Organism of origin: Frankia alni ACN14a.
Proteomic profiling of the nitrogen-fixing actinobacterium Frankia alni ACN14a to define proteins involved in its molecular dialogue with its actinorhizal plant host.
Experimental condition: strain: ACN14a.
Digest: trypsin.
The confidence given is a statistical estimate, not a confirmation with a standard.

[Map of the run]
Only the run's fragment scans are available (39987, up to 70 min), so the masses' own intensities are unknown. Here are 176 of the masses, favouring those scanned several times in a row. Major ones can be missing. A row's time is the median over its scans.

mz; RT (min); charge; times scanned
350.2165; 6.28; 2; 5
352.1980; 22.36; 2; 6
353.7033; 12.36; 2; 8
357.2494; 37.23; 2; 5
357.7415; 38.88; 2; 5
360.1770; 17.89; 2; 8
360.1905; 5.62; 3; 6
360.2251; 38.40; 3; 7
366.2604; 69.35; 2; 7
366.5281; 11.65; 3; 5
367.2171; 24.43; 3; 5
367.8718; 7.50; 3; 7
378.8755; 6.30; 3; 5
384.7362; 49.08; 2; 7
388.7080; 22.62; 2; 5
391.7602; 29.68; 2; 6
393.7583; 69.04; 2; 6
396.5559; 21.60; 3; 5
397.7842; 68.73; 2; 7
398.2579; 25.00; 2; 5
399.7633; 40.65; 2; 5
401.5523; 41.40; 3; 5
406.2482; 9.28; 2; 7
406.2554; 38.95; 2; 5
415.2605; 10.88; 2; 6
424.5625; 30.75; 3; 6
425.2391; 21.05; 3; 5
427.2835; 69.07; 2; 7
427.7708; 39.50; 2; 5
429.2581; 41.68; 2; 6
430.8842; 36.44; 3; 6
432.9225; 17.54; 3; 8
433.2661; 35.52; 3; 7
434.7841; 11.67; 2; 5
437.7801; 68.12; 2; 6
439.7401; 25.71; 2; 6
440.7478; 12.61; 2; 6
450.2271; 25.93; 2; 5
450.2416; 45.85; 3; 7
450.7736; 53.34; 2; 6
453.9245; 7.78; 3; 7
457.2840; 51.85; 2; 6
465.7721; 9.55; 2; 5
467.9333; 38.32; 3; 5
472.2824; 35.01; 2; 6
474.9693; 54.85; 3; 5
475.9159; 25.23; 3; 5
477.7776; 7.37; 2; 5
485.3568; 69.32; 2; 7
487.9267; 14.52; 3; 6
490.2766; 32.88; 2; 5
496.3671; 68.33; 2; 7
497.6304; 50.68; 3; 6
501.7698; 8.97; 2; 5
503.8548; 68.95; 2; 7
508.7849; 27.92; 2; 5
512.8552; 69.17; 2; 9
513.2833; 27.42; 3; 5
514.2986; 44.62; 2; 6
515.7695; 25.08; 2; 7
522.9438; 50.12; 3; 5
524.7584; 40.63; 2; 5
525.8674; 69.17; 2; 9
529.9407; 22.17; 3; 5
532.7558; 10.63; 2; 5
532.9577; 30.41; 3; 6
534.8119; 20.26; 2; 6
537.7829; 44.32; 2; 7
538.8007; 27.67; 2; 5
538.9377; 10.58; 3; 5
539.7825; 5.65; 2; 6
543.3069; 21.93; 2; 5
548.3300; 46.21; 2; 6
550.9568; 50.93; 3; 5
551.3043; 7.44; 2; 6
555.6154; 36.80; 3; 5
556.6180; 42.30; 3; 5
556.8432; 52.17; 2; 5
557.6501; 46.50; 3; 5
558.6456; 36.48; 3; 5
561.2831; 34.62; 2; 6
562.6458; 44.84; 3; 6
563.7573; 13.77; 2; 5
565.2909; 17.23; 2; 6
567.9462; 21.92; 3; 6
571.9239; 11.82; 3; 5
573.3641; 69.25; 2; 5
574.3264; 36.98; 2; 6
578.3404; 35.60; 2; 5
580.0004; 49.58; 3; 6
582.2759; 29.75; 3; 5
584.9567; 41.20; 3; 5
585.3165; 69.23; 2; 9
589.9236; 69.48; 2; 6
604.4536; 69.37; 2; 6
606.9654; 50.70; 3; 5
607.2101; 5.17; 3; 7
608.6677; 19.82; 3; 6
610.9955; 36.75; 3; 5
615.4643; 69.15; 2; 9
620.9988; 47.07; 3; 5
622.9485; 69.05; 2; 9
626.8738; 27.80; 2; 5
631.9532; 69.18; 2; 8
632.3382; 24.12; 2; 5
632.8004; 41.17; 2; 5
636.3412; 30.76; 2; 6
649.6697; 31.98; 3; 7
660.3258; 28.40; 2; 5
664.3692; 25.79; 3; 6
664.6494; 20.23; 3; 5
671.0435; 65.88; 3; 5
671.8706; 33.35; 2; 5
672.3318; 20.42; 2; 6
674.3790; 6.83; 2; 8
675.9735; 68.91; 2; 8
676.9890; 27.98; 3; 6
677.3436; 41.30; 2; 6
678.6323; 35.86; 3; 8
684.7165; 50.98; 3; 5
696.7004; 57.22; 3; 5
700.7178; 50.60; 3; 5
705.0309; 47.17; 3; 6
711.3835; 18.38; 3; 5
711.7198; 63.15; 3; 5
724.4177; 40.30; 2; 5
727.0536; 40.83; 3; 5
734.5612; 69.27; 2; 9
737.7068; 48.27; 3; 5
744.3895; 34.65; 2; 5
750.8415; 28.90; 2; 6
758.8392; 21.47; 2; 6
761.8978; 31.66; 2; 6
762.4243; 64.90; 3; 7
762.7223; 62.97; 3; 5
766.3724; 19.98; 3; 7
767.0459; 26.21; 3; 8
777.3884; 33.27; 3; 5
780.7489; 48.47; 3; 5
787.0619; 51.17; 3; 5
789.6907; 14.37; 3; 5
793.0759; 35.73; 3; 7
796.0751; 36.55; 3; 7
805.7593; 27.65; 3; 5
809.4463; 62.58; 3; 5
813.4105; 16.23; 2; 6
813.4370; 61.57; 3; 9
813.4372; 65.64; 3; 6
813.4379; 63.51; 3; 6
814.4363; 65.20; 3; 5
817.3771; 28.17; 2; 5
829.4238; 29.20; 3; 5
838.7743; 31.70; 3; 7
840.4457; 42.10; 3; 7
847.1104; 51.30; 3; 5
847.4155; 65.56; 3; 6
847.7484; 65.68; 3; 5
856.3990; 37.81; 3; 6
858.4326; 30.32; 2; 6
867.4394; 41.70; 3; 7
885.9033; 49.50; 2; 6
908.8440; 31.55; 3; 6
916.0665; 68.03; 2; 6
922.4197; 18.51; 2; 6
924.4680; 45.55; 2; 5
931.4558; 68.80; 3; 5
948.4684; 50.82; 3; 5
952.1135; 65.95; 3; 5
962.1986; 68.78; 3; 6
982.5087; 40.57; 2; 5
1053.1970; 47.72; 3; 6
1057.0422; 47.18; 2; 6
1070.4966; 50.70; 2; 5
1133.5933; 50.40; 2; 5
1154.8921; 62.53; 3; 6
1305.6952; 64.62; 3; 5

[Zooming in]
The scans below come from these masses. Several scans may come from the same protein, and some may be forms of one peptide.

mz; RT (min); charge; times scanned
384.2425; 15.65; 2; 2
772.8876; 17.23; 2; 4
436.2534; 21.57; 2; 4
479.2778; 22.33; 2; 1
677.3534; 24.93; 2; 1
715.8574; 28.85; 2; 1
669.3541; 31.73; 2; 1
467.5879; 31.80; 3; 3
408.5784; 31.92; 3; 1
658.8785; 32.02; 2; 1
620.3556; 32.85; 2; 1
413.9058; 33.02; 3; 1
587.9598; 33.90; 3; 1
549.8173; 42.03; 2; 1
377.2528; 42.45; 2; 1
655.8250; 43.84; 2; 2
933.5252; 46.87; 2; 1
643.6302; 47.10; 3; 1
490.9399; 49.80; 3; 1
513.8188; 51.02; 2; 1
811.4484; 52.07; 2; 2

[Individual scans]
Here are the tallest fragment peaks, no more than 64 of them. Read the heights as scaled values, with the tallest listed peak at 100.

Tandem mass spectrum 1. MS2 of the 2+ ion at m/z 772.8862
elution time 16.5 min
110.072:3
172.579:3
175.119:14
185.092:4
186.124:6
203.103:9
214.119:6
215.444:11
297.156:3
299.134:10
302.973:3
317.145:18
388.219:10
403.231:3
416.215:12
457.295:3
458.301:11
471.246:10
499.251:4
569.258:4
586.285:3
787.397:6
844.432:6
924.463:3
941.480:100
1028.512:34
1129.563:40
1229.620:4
Hits:
  TTNVTSPGPSTAQQR [firm, 99%]
From: Sensory box histidine kinase/response regulator (Partial) (FRAAL2437, Q0RN09)
Labelled peaks: y1 = 175.119 | b2-H2O = 185.092 | int. NV-CO = 186.124 | b2 = 203.103 | int. NV = 214.119 | b3-H2O = 299.134 | b3 = 317.145 | a4 = 388.219 | b4 = 416.215 | y9++ = 471.246 | b5-H2O = 499.251 | b6-H2O = 586.285 | y7 = 787.397 | y8 = 844.432 | y9-NH3 = 924.463 | y9 = 941.480 | y10 = 1028.512 | y11 = 1129.563

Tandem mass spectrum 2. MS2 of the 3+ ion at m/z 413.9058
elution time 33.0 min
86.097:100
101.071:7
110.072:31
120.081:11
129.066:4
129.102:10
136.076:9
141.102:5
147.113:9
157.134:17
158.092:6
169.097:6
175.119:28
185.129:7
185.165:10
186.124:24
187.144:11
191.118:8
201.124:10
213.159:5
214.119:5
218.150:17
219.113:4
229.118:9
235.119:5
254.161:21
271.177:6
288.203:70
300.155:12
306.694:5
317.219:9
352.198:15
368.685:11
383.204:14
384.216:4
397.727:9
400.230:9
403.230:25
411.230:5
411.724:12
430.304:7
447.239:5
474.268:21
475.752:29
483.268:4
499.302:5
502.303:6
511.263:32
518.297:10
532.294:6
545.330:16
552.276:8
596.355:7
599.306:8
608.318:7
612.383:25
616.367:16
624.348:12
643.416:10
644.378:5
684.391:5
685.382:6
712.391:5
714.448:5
Hits:
  RPEQLADLVAK [firm, 99%]
From: Putatine short chain dehydrogenase/reductase (FRAAL5375, Q0REU7)
Labelled peaks: immonium L/I = 86.097 | immonium Q = 101.071 | y1-H2O = 129.102 | y1 = 147.113 | y2-NH3 = 201.124 | y2 = 218.150 | b2 = 254.161 | int. LAD = 300.155 | y3 = 317.219 | b3 = 383.204 | y4 = 430.304 | a4 = 483.268 | b4 = 511.263 | y5 = 545.330 | a5 = 596.355 | y6 = 616.367 | b5 = 624.348

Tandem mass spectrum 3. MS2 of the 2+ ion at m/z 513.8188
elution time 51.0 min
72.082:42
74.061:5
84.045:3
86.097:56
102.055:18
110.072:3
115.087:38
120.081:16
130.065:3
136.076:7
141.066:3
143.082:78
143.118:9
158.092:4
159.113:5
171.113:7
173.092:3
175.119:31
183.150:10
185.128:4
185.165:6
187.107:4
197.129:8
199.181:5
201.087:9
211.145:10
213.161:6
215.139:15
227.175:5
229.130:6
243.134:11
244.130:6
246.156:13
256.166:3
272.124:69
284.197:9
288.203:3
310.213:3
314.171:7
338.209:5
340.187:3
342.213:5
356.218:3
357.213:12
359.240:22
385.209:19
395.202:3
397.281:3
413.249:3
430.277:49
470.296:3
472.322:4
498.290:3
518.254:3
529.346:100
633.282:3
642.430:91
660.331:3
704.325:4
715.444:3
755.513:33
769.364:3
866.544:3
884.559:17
Hits:
  AAEILVALAR [firm, 99%]
From: Putatine short chain dehydrogenase/reductase (FRAAL5375, Q0REU7)
Labelled peaks: immonium V = 72.082 | immonium E-H2O = 84.045 | immonium L/I = 86.097 | immonium E = 102.055 | a2 = 115.087 | b2 = 143.082 | int. VA-CO = 143.118 | y1-NH3 = 158.092 | int. VA = 171.113 | int. AE-CO = 173.092 | y1 = 175.119 | int. AL = 185.128 | int. LV-CO = 185.165 | int. IL-CO = 199.181 | int. AE = 201.087 | int. LV = 213.161 | int. EI-CO = 215.139 | int. IL = 227.175 | y2-NH3 = 229.130 | int. EI = 243.134 | a3 = 244.130 | y2 = 246.156 | int. ALA = 256.166 | b3 = 272.124 | int. LVA = 284.197 | int. AEI = 314.171 | int. EIL-H2O = 338.209 | y3-NH3 = 342.213 | int. EIL = 356.218 | a4 = 357.213 | y3 = 359.240 | b4 = 385.209 | int. ILVA = 397.281 | y4-NH3 = 413.249 | y4 = 430.277 | a5 = 470.296 | b5 = 498.290 | y5 = 529.346 | y6 = 642.430 | y7 = 755.513 | y8-H2O = 866.544 | y8 = 884.559

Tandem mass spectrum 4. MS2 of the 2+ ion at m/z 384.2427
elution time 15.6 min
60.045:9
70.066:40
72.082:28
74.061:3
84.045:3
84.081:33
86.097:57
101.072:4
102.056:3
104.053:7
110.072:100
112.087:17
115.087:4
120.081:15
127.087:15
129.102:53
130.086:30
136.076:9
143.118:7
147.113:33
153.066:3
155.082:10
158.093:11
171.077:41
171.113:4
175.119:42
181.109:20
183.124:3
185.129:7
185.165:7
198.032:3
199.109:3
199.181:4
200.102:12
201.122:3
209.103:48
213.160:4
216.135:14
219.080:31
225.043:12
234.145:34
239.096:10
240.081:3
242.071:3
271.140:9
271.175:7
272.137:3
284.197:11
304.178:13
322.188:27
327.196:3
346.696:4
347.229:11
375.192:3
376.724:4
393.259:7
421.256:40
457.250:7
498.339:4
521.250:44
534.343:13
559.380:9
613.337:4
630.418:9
Hits:
  HALVLSK [firm, 99%]
From: Roadblock/LAMTOR2 domain-containing protein (FRAAL0486, Q0RTE0)
Labelled peaks: immonium S = 60.045 | immonium V = 72.082 | immonium K-NH3 = 84.081 | immonium L/I = 86.097 | immonium H = 110.072 | y1-H2O = 129.102 | y1-NH3 = 130.086 | y1 = 147.113 | a2 = 181.109 | int. AL = 185.129 | int. LV-CO = 185.165 | int. LS = 201.122 | b2 = 209.103 | int. LV = 213.160 | y2-H2O = 216.135 | y2 = 234.145 | int. ALV = 284.197 | b3-H2O = 304.178 | b3 = 322.188 | y3 = 347.229 | a4 = 393.259 | b4 = 421.256 | b5 = 534.343 | y5 = 559.380 | y6 = 630.418

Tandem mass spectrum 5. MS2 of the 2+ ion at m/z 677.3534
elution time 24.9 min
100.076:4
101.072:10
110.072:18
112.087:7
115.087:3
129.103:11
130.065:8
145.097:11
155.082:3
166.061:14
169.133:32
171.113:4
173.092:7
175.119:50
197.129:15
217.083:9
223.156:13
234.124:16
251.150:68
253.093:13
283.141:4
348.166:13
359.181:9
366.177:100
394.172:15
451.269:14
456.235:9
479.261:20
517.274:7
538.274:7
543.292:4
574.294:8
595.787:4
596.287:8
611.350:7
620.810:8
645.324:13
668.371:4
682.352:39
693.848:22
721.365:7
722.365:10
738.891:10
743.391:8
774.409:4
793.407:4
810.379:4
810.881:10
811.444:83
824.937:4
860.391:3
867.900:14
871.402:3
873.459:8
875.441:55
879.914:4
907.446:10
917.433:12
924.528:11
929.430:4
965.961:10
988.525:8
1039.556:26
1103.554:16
Hits:
  LHDIPATVAGGM[Oxidation]R [good, 90%]
From: Orotidine 5'-phosphate decarboxylase (pyrF, Q0RF82)
Labelled peaks: immonium H = 110.072 | immonium R-NH3 = 112.087 | y1 = 175.119 | a2 = 223.156 | b2 = 251.150 | b3-H2O = 348.166 | b3 = 366.177 | a4 = 451.269 | b4 = 479.261 | y12++ = 620.810 | y9-CH4SO = 811.444 | y9 = 875.441 | y10-CH4SO = 924.528 | y10 = 988.525 | y11-CH4SO = 1039.556 | y11 = 1103.554

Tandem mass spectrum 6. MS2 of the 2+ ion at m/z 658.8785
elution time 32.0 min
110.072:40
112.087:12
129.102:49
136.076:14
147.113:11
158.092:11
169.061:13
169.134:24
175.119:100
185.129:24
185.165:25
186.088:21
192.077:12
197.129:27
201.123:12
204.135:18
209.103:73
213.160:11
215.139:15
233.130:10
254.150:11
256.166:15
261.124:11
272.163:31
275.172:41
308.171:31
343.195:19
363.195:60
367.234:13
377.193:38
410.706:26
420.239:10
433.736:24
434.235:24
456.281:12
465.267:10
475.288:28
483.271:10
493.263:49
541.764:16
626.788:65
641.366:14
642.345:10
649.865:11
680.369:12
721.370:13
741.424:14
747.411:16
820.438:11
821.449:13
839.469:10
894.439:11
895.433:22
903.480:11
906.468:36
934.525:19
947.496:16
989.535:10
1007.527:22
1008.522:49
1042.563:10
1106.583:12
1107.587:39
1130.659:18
Hits:
  VLRAETAPFGVR with an M+1 precursor [firm, 99%]
From: Putatine short chain dehydrogenase/reductase (FRAAL5375, Q0REU7)
Labelled peaks: immonium R-NH3 = 112.087 | y1-NH3 = 158.092 | y1 = 175.119 | a2 = 185.165 | b2 = 213.160 | precursor-NH3++ = 649.865 | b7 = 741.424 | y7 = 747.411 | b8-NH3 = 821.449 | y9 = 947.496 | b10 = 1042.563

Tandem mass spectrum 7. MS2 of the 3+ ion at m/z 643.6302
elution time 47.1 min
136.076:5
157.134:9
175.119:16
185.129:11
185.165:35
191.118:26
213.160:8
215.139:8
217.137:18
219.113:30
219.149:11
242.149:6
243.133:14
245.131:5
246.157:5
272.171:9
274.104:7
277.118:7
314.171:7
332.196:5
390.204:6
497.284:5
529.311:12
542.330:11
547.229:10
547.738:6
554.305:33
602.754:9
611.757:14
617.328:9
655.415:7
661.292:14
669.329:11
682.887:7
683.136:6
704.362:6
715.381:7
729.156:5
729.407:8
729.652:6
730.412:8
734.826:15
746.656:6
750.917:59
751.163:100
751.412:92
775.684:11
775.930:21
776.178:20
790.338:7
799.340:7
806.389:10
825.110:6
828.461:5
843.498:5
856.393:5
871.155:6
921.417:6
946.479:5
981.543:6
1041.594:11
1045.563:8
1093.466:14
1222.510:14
Hits:
  FALEFVEGDDHDGPQPR [firm, 99%]
From: TetR-family transcriptional regulator (FRAAL2492, Q0RMV5)
Labelled peaks: y1 = 175.119 | a2 = 191.118 | b2 = 219.113 | y2 = 272.171 | int. ALE = 314.171 | b3 = 332.196 | int. LEF = 390.204 | y4 = 497.284 | y5 = 554.305 | y11-H2O++ = 602.754 | y11++ = 611.757 | y12++ = 661.292 | y6 = 669.329 | y13++ = 734.826 | y14-H2O++ = 790.338 | y14++ = 799.340 | y7 = 806.389 | y8 = 921.417 | y10 = 1093.466 | y11 = 1222.510

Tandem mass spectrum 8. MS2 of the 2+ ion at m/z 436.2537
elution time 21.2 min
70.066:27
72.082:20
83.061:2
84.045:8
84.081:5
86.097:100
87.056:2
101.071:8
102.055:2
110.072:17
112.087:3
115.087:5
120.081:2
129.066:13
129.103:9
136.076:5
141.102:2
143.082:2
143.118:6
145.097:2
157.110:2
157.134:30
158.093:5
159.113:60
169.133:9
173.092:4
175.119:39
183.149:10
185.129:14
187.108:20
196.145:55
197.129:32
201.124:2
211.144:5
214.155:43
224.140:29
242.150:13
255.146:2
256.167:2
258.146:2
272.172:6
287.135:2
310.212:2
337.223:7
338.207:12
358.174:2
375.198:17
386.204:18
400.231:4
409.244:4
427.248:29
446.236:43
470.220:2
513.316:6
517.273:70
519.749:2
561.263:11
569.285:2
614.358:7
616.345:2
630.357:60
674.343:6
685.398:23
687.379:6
Hits:
  QIIAAAER [good, 90%]
From: NERD domain-containing protein (FRAAL6637, Q0RBC6)
Labelled peaks: immonium E-H2O = 84.045 | immonium L/I = 86.097 | a1 = 101.071 | immonium E = 102.055 | immonium R-NH3 = 112.087 | int. AA-CO = 115.087 | int. AA = 143.082 | y1-H2O = 157.110 | int. IA-CO = 157.134 | y1-NH3 = 158.093 | y1 = 175.119 | int. IA = 185.129 | a2 = 214.155 | b2-H2O = 224.140 | b2 = 242.150 | int. IAA = 256.167 | y2-NH3 = 287.135 | b3-H2O = 337.223 | b3-NH3 = 338.207 | y3-NH3 = 358.174 | y3 = 375.198 | b4-NH3 = 409.244 | precursor-H2O++ = 427.248 | y4 = 446.236 | y5 = 517.273 | y6 = 630.357

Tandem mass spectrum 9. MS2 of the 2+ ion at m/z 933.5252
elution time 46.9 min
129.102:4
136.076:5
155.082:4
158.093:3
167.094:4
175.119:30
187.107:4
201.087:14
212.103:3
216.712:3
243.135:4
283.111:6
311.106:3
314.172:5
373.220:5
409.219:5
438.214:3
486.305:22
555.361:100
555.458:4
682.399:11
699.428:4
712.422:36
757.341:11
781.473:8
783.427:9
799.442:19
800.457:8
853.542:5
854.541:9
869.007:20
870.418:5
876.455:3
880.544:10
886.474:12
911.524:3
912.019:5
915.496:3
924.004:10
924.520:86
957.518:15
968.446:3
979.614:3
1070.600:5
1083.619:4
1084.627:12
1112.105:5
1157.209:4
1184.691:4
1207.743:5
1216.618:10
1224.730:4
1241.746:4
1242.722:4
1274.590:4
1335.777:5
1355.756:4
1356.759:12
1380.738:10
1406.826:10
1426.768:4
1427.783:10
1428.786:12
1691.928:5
Hits:
  EALEAGADLVVVGRPITR [firm, 99%]
From: Orotidine 5'-phosphate decarboxylase (pyrF, Q0RF82)
Labelled peaks: y1-NH3 = 158.093 | y1 = 175.119 | b2 = 201.087 | int. LE = 243.135 | b3 = 314.172 | y4 = 486.305 | y10++ = 555.361 | y6-NH3 = 682.399 | y6 = 699.428 | y14++ = 712.422 | b8 = 757.341 | y7-NH3 = 781.473 | y17++ = 869.007 | b9 = 870.418 | y8-NH3 = 880.544 | precursor-H2O++ = 924.520 | y9-NH3 = 979.614 | y11 = 1224.730 | y13-NH3 = 1335.777 | b14 = 1380.738 | y14-NH3 = 1406.826 | b17 = 1691.928

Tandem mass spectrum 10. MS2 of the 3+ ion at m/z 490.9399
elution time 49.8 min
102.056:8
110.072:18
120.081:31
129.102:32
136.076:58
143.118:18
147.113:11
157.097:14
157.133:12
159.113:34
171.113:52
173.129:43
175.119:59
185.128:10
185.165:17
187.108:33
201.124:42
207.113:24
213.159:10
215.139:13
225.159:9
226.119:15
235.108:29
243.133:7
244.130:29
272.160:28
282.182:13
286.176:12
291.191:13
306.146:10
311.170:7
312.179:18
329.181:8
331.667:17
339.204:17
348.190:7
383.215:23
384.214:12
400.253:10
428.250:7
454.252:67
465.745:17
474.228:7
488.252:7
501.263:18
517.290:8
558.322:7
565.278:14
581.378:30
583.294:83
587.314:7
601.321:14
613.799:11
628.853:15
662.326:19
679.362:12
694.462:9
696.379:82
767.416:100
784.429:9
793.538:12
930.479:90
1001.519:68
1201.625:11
Hits:
  IGVSLAYALEAAHR [firm, 98%]
From: non-specific serine/threonine protein kinase (FRAAL3292, Q0RKM1)
Labelled peaks: immonium E = 102.056 | immonium H = 110.072 | int. GV-CO = 129.102 | immonium Y = 136.076 | a2 = 143.118 | int. GV = 157.097 | int. LA-CO = 157.133 | int. VS-CO = 159.113 | b2 = 171.113 | int. SL-CO = 173.129 | y1 = 175.119 | int. LA = 185.128 | int. VS = 187.108 | int. SL = 201.124 | int. AY-CO = 207.113 | int. LE-CO = 215.139 | int. GVS-H2O = 226.119 | int. AY = 235.108 | int. LE = 243.133 | int. GVS = 244.130 | int. SLA = 272.160 | int. AYA = 306.146 | y2 = 312.179 | b4-H2O = 339.204 | int. LAY = 348.190 | y3 = 383.215 | y7++ = 384.214 | y4 = 454.252 | y8++ = 465.745 | y9++ = 501.263 | y5 = 583.294 | y11++ = 601.321 | y13++ = 679.362 | y6 = 696.379 | y7 = 767.416 | y8 = 930.479 | y9 = 1001.519 | y11 = 1201.625

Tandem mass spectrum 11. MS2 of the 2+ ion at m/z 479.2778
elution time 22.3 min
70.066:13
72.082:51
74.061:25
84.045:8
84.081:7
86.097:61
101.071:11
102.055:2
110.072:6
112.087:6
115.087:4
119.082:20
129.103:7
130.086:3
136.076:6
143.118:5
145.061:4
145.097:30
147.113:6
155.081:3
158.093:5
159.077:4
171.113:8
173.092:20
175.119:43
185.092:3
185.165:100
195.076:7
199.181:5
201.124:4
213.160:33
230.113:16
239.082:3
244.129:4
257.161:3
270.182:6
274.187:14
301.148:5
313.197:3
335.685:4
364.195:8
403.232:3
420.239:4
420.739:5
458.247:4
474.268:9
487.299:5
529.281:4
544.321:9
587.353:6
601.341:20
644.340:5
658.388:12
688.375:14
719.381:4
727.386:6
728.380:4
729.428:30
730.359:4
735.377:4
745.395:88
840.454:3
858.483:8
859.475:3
Hits:
  VLGSGGGGVVR [firm, 99%]
From: non-specific serine/threonine protein kinase (FRAAL3292, Q0RKM1)
Labelled peaks: immonium V = 72.082 | immonium L/I = 86.097 | immonium R-NH3 = 112.087 | int. LG-CO = 143.118 | int. GS = 145.061 | y1-NH3 = 158.093 | int. LG = 171.113 | y1 = 175.119 | a2 = 185.165 | b2 = 213.160 | y2-NH3 = 257.161 | b3 = 270.182 | y2 = 274.187 | y8-H2O++ = 335.685 | y9-H2O++ = 364.195 | y10-H2O++ = 420.739 | y5 = 487.299 | y6 = 544.321 | y7 = 601.341 | y8 = 688.375 | y9-H2O = 727.386 | y9 = 745.395 | y10 = 858.483

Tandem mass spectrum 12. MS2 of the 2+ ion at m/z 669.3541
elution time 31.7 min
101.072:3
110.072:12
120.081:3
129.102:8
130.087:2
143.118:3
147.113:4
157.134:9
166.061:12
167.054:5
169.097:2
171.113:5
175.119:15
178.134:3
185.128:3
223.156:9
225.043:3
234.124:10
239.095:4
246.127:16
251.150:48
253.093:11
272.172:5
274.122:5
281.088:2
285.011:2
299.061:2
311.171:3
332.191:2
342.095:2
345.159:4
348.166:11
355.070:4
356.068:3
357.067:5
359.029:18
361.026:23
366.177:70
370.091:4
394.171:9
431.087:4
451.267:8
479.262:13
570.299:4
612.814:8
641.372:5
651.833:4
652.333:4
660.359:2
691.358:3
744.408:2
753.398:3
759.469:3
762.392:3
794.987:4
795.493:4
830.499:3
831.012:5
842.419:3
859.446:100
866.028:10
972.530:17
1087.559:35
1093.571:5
Against scan 5, the neutral mass is about 16.00 Da lighter. The peaks in common include scan 5's b2, b3, b4 and y1. Moved by the same mass, divided by the ion's charge: that scan's y9 to 859.446, y10 to 972.530, y11 to 1087.559, y12++ to 612.814.
Hits:
  LHDIPATVAGGMR [firm, 99%]
From: Orotidine 5'-phosphate decarboxylase (pyrF, Q0RF82)
Labelled peaks: immonium H = 110.072 | int. VA-CO = 143.118 | int. PA = 169.097 | int. VA = 171.113 | y1 = 175.119 | a2 = 223.156 | b2 = 251.150 | int. HD = 253.093 | b3-H2O = 348.166 | b3 = 366.177 | a4 = 451.267 | b4 = 479.262 | y12++ = 612.814 | y7 = 691.358 | y8 = 762.392 | y9-NH3 = 842.419 | y9 = 859.446 | y10 = 972.530 | y11 = 1087.559

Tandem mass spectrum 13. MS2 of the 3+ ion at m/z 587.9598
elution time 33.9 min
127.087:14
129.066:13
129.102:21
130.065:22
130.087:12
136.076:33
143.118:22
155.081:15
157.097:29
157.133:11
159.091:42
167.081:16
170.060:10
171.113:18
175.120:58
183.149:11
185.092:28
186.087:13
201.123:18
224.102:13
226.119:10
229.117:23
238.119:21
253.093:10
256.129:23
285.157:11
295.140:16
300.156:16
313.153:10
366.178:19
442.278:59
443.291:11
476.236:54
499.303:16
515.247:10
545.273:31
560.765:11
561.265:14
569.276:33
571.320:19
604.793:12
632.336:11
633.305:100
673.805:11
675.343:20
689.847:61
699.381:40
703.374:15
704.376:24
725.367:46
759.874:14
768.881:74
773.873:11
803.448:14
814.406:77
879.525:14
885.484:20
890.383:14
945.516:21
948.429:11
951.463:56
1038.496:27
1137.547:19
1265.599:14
Hits:
  AGPSAIGAWHDQEPAVR [firm, 99%]
From: non-specific serine/threonine protein kinase (FRAAL3292, Q0RKM1)
Labelled peaks: int. GP-CO = 127.087 | b2 = 129.066 | int. IG-CO = 143.118 | int. GP = 155.081 | int. PS-CO = 157.097 | immonium W = 159.091 | int. PS-H2O = 167.081 | int. IG = 171.113 | y1 = 175.120 | int. PS = 185.092 | b3 = 226.119 | int. PSA-H2O = 238.119 | int. HD = 253.093 | int. PSA = 256.129 | a4 = 285.157 | b4-H2O = 295.140 | b4 = 313.153 | b5-H2O = 366.178 | y4 = 442.278 | y8++ = 476.236 | y15+++ = 545.273 | y9-NH3++ = 560.765 | y9-NH3++ isotope = 561.265 | y9++ = 569.276 | y5 = 571.320 | y10++ = 604.793 | y11++ = 633.305 | y12++ = 689.847 | y6 = 699.381 | y13++ = 725.367 | y14-H2O++ = 759.874 | y14++ = 768.881 | y7 = 814.406 | y8 = 951.463 | y9 = 1137.547 | y11 = 1265.599

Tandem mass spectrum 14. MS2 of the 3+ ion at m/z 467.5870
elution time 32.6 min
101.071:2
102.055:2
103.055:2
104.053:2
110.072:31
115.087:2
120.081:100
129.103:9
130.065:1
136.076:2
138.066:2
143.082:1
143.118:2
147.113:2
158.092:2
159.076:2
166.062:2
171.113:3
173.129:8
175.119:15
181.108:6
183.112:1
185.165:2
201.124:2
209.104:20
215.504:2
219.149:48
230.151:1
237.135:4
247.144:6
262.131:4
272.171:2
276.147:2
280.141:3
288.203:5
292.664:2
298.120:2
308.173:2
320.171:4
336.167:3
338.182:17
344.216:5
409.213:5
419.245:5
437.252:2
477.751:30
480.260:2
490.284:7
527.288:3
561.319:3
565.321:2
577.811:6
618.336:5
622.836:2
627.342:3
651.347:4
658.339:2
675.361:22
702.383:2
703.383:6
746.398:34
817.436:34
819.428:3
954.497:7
Hits:
  FVTVHAAGGAAMIR [firm, 99%]
From: Orotidine 5'-phosphate decarboxylase (pyrF, Q0RF82)
Labelled peaks: immonium M = 104.053 | immonium H = 110.072 | int. AA-CO = 115.087 | immonium F = 120.081 | int. AA = 143.082 | y1-NH3 = 158.092 | int. VT-CO = 173.129 | y1 = 175.119 | int. HA-CO = 181.108 | int. VT-H2O = 183.112 | int. VT = 201.124 | int. HA = 209.104 | a2 = 219.149 | y4-NH3++ = 237.135 | b2 = 247.144 | int. HAA = 280.141 | y2 = 288.203 | b5++ = 292.664 | int. VHA = 308.173 | y7++ = 338.182 | y3 = 419.245 | int. VTVH = 437.252 | y10++ = 477.751 | y4 = 490.284 | y11++ = 527.288 | y5 = 561.319 | y12++ = 577.811 | y6 = 618.336 | y13++ = 627.342 | y7-NH3 = 658.339 | y7 = 675.361 | y8 = 746.398 | y9 = 817.436 | y10 = 954.497

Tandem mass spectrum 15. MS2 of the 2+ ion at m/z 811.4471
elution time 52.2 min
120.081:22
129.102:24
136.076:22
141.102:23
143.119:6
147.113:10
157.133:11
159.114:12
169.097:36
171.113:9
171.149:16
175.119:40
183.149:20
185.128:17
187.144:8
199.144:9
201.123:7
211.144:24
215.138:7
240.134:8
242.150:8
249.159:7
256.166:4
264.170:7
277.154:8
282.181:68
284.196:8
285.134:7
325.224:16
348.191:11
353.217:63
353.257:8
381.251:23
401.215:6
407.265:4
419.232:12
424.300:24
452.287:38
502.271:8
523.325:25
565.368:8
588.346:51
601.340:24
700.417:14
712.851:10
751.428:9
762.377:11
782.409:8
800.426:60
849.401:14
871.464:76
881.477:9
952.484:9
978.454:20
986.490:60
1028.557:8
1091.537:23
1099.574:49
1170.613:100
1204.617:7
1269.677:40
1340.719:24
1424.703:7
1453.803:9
Hits:
  APLAVALDAPDGATALR [firm, 99%]
From: Orotidine 5'-phosphate decarboxylase (pyrF, Q0RF82)
Labelled peaks: a2 = 141.102 | int. AV-CO = 143.119 | int. LA-CO = 157.133 | b2 = 169.097 | int. AV = 171.113 | y1 = 175.119 | int. PL-CO = 183.149 | int. LA = 185.128 | int. PL = 211.144 | int. AVA = 242.150 | b3-H2O = 264.170 | b3 = 282.181 | int. LAV = 284.196 | a4 = 325.224 | b4 = 353.217 | int. PLAV = 381.251 | b5 = 452.287 | b6 = 523.325 | int. PLAVAL = 565.368 | y6 = 588.346 | b8 = 751.428 | y8-H2O = 782.409 | y8 = 800.426 | y9 = 871.464 | y10 = 986.490 | y11 = 1099.574 | y12 = 1170.613 | y13 = 1269.677 | y14 = 1340.719 | y15 = 1453.803
Likely co-fragmented peptide: LYAALLESAASESAAR, 2+, precursor 811.92. Ions: b2 = 277.154 | b3 = 348.191 | b4 = 419.232 | y8 = 762.377 | y9 = 849.401 | y10 = 978.454 | y11 = 1091.537 | y12 = 1204.617

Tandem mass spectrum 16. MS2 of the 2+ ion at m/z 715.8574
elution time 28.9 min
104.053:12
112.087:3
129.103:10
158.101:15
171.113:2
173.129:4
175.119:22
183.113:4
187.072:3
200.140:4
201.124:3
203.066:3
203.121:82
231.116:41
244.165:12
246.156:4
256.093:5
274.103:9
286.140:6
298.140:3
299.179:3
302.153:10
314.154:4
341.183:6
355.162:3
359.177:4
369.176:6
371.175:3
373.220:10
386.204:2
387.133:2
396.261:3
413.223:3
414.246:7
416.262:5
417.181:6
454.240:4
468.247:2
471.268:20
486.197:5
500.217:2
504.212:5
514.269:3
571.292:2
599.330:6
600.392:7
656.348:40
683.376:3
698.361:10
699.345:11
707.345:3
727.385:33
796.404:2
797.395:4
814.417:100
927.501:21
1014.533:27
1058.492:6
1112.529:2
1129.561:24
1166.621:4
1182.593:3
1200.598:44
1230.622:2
Hits:
  MVADSISAGQGPAAR [firm, 99%]
From: Orotidine 5'-phosphate decarboxylase (pyrF, Q0RF82)
Labelled peaks: immonium M = 104.053 | immonium R-NH3 = 112.087 | int. VA = 171.113 | int. SI-CO = 173.129 | y1 = 175.119 | int. SI-H2O = 183.113 | int. AD = 187.072 | int. SI = 201.124 | int. DS = 203.066 | a2 = 203.121 | b2 = 231.116 | y2 = 246.156 | int. ADS-H2O = 256.093 | int. ADS = 274.103 | int. VAD = 286.140 | b3 = 302.153 | y4 = 414.246 | b4 = 417.181 | y5-NH3 = 454.240 | y5 = 471.268 | b5-H2O = 486.197 | b5 = 504.212 | y6 = 599.330 | y7 = 656.348 | precursor-NH3++ = 707.345 | y8 = 727.385 | y9-H2O = 796.404 | y9-NH3 = 797.395 | y9 = 814.417 | y10 = 927.501 | y11 = 1014.533 | y12-NH3 = 1112.529 | y12 = 1129.561 | y13-H2O = 1182.593 | y13 = 1200.598

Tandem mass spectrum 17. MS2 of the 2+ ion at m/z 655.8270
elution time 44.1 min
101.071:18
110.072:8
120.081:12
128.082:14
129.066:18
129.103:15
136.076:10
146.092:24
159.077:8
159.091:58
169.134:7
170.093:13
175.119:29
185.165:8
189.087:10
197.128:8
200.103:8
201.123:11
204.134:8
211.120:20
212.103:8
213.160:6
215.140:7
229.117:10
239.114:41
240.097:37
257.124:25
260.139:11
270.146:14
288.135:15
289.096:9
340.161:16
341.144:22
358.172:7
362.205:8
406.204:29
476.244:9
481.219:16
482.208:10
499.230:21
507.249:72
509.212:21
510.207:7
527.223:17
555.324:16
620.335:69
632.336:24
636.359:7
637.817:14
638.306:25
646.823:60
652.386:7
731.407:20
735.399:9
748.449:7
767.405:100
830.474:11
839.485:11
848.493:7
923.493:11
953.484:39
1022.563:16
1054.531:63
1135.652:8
Hits:
  QQTWFITGSSR [firm, 99%]
From: Putatine short chain dehydrogenase/reductase (FRAAL5375, Q0REU7)
Labelled peaks: a1 = 101.071 | immonium F = 120.081 | int. TG = 159.077 | immonium W = 159.091 | y1 = 175.119 | int. IT-H2O = 197.128 | int. IT = 215.140 | b2-H2O = 239.114 | b2-NH3 = 240.097 | b2 = 257.124 | int. TW-CO = 260.139 | int. TW = 288.135 | b3-H2O = 340.161 | b3-NH3 = 341.144 | b3 = 358.172 | y4 = 406.204 | y5 = 507.249 | b4-NH3 = 527.223 | y6 = 620.335 | precursor-H2O++ = 646.823 | y7 = 767.405 | y8 = 953.484 | y9 = 1054.531
Likely co-fragmented peptide: TSVPDRPAVVLVVGVNGTGK, 3+, precursor 655.71. Ions: b2 = 189.087 | y2 = 204.134 | y4 = 362.205 | y5 = 476.244 | y7 = 632.336 | y8 = 731.407 | y9 = 830.474 | b9 = 923.493 | b10 = 1022.563 | b11 = 1135.652

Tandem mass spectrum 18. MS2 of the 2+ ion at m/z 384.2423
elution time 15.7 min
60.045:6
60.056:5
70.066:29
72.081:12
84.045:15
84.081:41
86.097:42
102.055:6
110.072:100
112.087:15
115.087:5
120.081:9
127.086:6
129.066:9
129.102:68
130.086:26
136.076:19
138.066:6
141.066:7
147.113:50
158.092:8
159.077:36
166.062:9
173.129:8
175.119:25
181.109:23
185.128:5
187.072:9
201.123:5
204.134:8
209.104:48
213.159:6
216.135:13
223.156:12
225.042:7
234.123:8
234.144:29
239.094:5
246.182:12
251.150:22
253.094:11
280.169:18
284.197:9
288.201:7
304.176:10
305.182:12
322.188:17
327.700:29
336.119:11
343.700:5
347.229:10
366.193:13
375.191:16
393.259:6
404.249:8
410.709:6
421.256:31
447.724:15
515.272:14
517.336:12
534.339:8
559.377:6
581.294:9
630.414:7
Same precursor as scan 4 and at about the same time. Recurring here: scan 4's b3, b4, b5, y1, y2, y3, y5 and y6.
Hits:
  HALVLSK [firm, 99%]
From: Roadblock/LAMTOR2 domain-containing protein (FRAAL0486, Q0RTE0)
Labelled peaks: immonium S = 60.045 | immonium V = 72.081 | immonium K-NH3 = 84.081 | immonium L/I = 86.097 | immonium H = 110.072 | y1-H2O = 129.102 | y1-NH3 = 130.086 | y1 = 147.113 | int. LS-CO = 173.129 | a2 = 181.109 | int. AL = 185.128 | int. LS = 201.123 | b2 = 209.104 | int. LV = 213.159 | y2-H2O = 216.135 | y2 = 234.144 | int. ALV = 284.197 | b3-H2O = 304.176 | b3 = 322.188 | y3 = 347.229 | a4 = 393.259 | b4 = 421.256 | b5 = 534.339 | y5 = 559.377 | y6 = 630.414

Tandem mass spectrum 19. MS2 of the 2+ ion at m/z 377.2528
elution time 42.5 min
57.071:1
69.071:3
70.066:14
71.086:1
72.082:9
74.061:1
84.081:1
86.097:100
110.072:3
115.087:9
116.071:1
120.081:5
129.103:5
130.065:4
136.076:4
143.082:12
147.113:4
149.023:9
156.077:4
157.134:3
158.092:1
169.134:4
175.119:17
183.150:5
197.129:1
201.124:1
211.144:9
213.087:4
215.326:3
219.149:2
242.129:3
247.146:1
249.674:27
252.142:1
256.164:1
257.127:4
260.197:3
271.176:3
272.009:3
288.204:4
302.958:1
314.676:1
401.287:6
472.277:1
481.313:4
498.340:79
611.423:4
Hits:
  AAIPLLR [firm, 98%]
From: Putatine short chain dehydrogenase/reductase (FRAAL5375, Q0REU7)
Labelled peaks: immonium P = 70.066 | immonium L/I = 86.097 | a2 = 115.087 | b2 = 143.082 | y1-NH3 = 158.092 | y1 = 175.119 | int. IP-CO = 183.150 | int. IP = 211.144 | y4++ = 249.674 | b3 = 256.164 | y2-NH3 = 271.176 | y2 = 288.204 | y3 = 401.287 | y4-NH3 = 481.313 | y4 = 498.340 | y5 = 611.423

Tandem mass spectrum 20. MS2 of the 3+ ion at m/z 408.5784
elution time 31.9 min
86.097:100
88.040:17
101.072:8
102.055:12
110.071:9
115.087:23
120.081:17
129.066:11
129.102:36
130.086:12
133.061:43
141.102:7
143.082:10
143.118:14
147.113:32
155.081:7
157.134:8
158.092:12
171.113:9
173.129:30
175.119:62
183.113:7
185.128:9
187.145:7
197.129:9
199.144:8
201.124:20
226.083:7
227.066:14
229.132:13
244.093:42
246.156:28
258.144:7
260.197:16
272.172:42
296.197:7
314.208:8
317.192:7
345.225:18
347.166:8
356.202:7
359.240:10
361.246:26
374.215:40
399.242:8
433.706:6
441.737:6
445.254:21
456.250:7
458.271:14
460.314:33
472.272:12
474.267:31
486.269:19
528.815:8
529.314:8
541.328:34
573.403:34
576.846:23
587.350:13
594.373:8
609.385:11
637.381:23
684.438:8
Hits:
  AAGRLPALEVAR [firm, 99%]
From: non-specific serine/threonine protein kinase (FRAAL3292, Q0RKM1)
Labelled peaks: immonium L/I = 86.097 | immonium E = 102.055 | a2 = 115.087 | b2 = 143.082 | y1-NH3 = 158.092 | y1 = 175.119 | y2-NH3 = 229.132 | y2 = 246.156 | y3 = 345.225 | b4 = 356.202 | y4 = 474.267 | y10++ = 541.328 | y11++ = 576.846 | y5 = 587.350 | a7 = 609.385 | b7 = 637.381

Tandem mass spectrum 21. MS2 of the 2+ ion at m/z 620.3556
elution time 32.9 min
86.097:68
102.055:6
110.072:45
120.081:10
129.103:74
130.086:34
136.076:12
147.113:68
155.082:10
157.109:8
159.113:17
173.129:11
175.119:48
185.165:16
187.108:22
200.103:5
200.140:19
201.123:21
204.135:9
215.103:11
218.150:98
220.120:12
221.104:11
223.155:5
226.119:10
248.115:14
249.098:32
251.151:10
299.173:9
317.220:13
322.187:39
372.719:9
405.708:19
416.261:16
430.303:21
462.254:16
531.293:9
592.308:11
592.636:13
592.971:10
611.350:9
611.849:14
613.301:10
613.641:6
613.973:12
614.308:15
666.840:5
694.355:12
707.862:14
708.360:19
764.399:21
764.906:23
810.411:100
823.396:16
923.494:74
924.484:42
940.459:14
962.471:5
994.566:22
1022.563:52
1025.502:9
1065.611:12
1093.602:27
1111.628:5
The same neutral mass as scan 2, in a different charge state and at about the same time. Shared peaks include that scan's y1, y2, y3 and y4.
Hits:
  RPEQLADLVAK [good, 90%]
From: Putatine short chain dehydrogenase/reductase (FRAAL5375, Q0REU7)
Labelled peaks: immonium L/I = 86.097 | immonium E = 102.055 | y1-H2O = 129.103 | y1-NH3 = 130.086 | y1 = 147.113 | y2-H2O = 200.140 | y2-NH3 = 201.123 | y2 = 218.150 | y3 = 317.220 | b7++ = 405.708 | y4 = 430.303 | b8++ = 462.254 | precursor-H2O++ = 611.350 | precursor-NH3++ = 611.849 | b7 = 810.411 | b8 = 923.494 | a9 = 994.566 | b9 = 1022.563 | a10 = 1065.611 | b10 = 1093.602

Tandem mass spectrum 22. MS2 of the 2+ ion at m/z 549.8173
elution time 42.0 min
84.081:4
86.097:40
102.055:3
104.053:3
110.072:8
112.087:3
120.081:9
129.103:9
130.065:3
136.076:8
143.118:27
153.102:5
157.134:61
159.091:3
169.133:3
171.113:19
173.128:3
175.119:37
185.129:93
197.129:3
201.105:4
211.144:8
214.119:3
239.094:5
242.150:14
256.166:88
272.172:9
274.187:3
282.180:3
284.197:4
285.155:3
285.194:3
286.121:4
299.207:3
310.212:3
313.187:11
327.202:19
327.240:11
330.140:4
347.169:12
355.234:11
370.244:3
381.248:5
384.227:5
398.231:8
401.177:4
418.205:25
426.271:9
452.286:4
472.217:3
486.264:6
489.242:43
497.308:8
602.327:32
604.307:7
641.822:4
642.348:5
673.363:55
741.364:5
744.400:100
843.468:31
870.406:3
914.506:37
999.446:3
Hits:
  ALAVAALAAGDR [firm, 99%]
From: Putatine short chain dehydrogenase/reductase (FRAAL5375, Q0REU7)
Labelled peaks: immonium L/I = 86.097 | immonium R-NH3 = 112.087 | int. AV-CO = 143.118 | a2 = 157.134 | int. AV = 171.113 | y1 = 175.119 | b2 = 185.129 | int. AVA = 242.150 | b3 = 256.166 | int. LAV = 284.197 | int. AVAA = 313.187 | int. AALA = 327.202 | a4 = 327.240 | y3-NH3 = 330.140 | y3 = 347.169 | b4 = 355.234 | y4-NH3 = 401.177 | y4 = 418.205 | b5 = 426.271 | y5-NH3 = 472.217 | y5 = 489.242 | b6 = 497.308 | y6 = 602.327 | y7 = 673.363 | y8 = 744.400 | y9 = 843.468 | y10 = 914.506

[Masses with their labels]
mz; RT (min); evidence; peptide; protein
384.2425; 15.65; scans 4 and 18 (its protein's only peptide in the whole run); HALVLSK; Roadblock/LAMTOR2 domain-containing protein (Q0RTE0) (rests on one peptide)
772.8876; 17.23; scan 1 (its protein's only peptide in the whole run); TTNVTSPGPSTAQQR; Sensory box histidine kinase/response regulator (Partial) (Q0RN09) (rests on one peptide)
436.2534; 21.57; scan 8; QIIAAAER; NERD domain-containing protein (Q0RBC6)
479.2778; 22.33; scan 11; VLGSGGGGVVR; non-specific serine/threonine protein kinase (Q0RKM1)
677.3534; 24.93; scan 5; LHDIPATVAGGM[Oxidation]R; pyrF
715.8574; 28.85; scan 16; MVADSISAGQGPAAR; pyrF
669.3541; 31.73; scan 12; LHDIPATVAGGMR; pyrF
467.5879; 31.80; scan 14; FVTVHAAGGAAMIR; pyrF
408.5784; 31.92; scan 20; AAGRLPALEVAR; non-specific serine/threonine protein kinase (Q0RKM1)
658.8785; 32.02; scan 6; VLRAETAPFGVR with an M+1 precursor; Putatine short chain dehydrogenase/reductase (Q0REU7)
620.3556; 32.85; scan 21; RPEQLADLVAK; Putatine short chain dehydrogenase/reductase (Q0REU7)
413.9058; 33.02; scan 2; RPEQLADLVAK; Putatine short chain dehydrogenase/reductase (Q0REU7)
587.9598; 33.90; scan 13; AGPSAIGAWHDQEPAVR; non-specific serine/threonine protein kinase (Q0RKM1)
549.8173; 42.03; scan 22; ALAVAALAAGDR; Putatine short chain dehydrogenase/reductase (Q0REU7)
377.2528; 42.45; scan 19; AAIPLLR; Putatine short chain dehydrogenase/reductase (Q0REU7)
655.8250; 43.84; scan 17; QQTWFITGSSR; Putatine short chain dehydrogenase/reductase (Q0REU7)
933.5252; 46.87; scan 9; EALEAGADLVVVGRPITR; pyrF
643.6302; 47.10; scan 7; FALEFVEGDDHDGPQPR; TetR-family transcriptional regulator (Q0RMV5)
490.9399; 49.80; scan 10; IGVSLAYALEAAHR; non-specific serine/threonine protein kinase (Q0RKM1)
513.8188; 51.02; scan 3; AAEILVALAR; Putatine short chain dehydrogenase/reductase (Q0REU7)
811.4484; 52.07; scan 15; APLAVALDAPDGATALR; pyrF

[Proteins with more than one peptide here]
- Scans 2, 3, 6, 17, 19, 21 and 22: 6 peptides of Putatine short chain dehydrogenase/reductase (FRAAL5375, Q0REU7). These scans cover residues 19-29, 34-45, 52-62, 134-140, 179-190 and 242-251 of its 306 residues.
- Scans 5, 9, 12, 14, 15 and 16: 5 peptides of Orotidine 5'-phosphate decarboxylase (pyrF, Q0RF82). These scans cover residues 14-30, 98-110, 119-132, 228-245 and 255-269 of its 269 residues.
- Scans 10, 11, 13 and 20: 4 peptides of non-specific serine/threonine protein kinase (FRAAL3292, Q0RKM1). These scans cover residues 22-32, 112-137 and 599-615 of its 694 residues.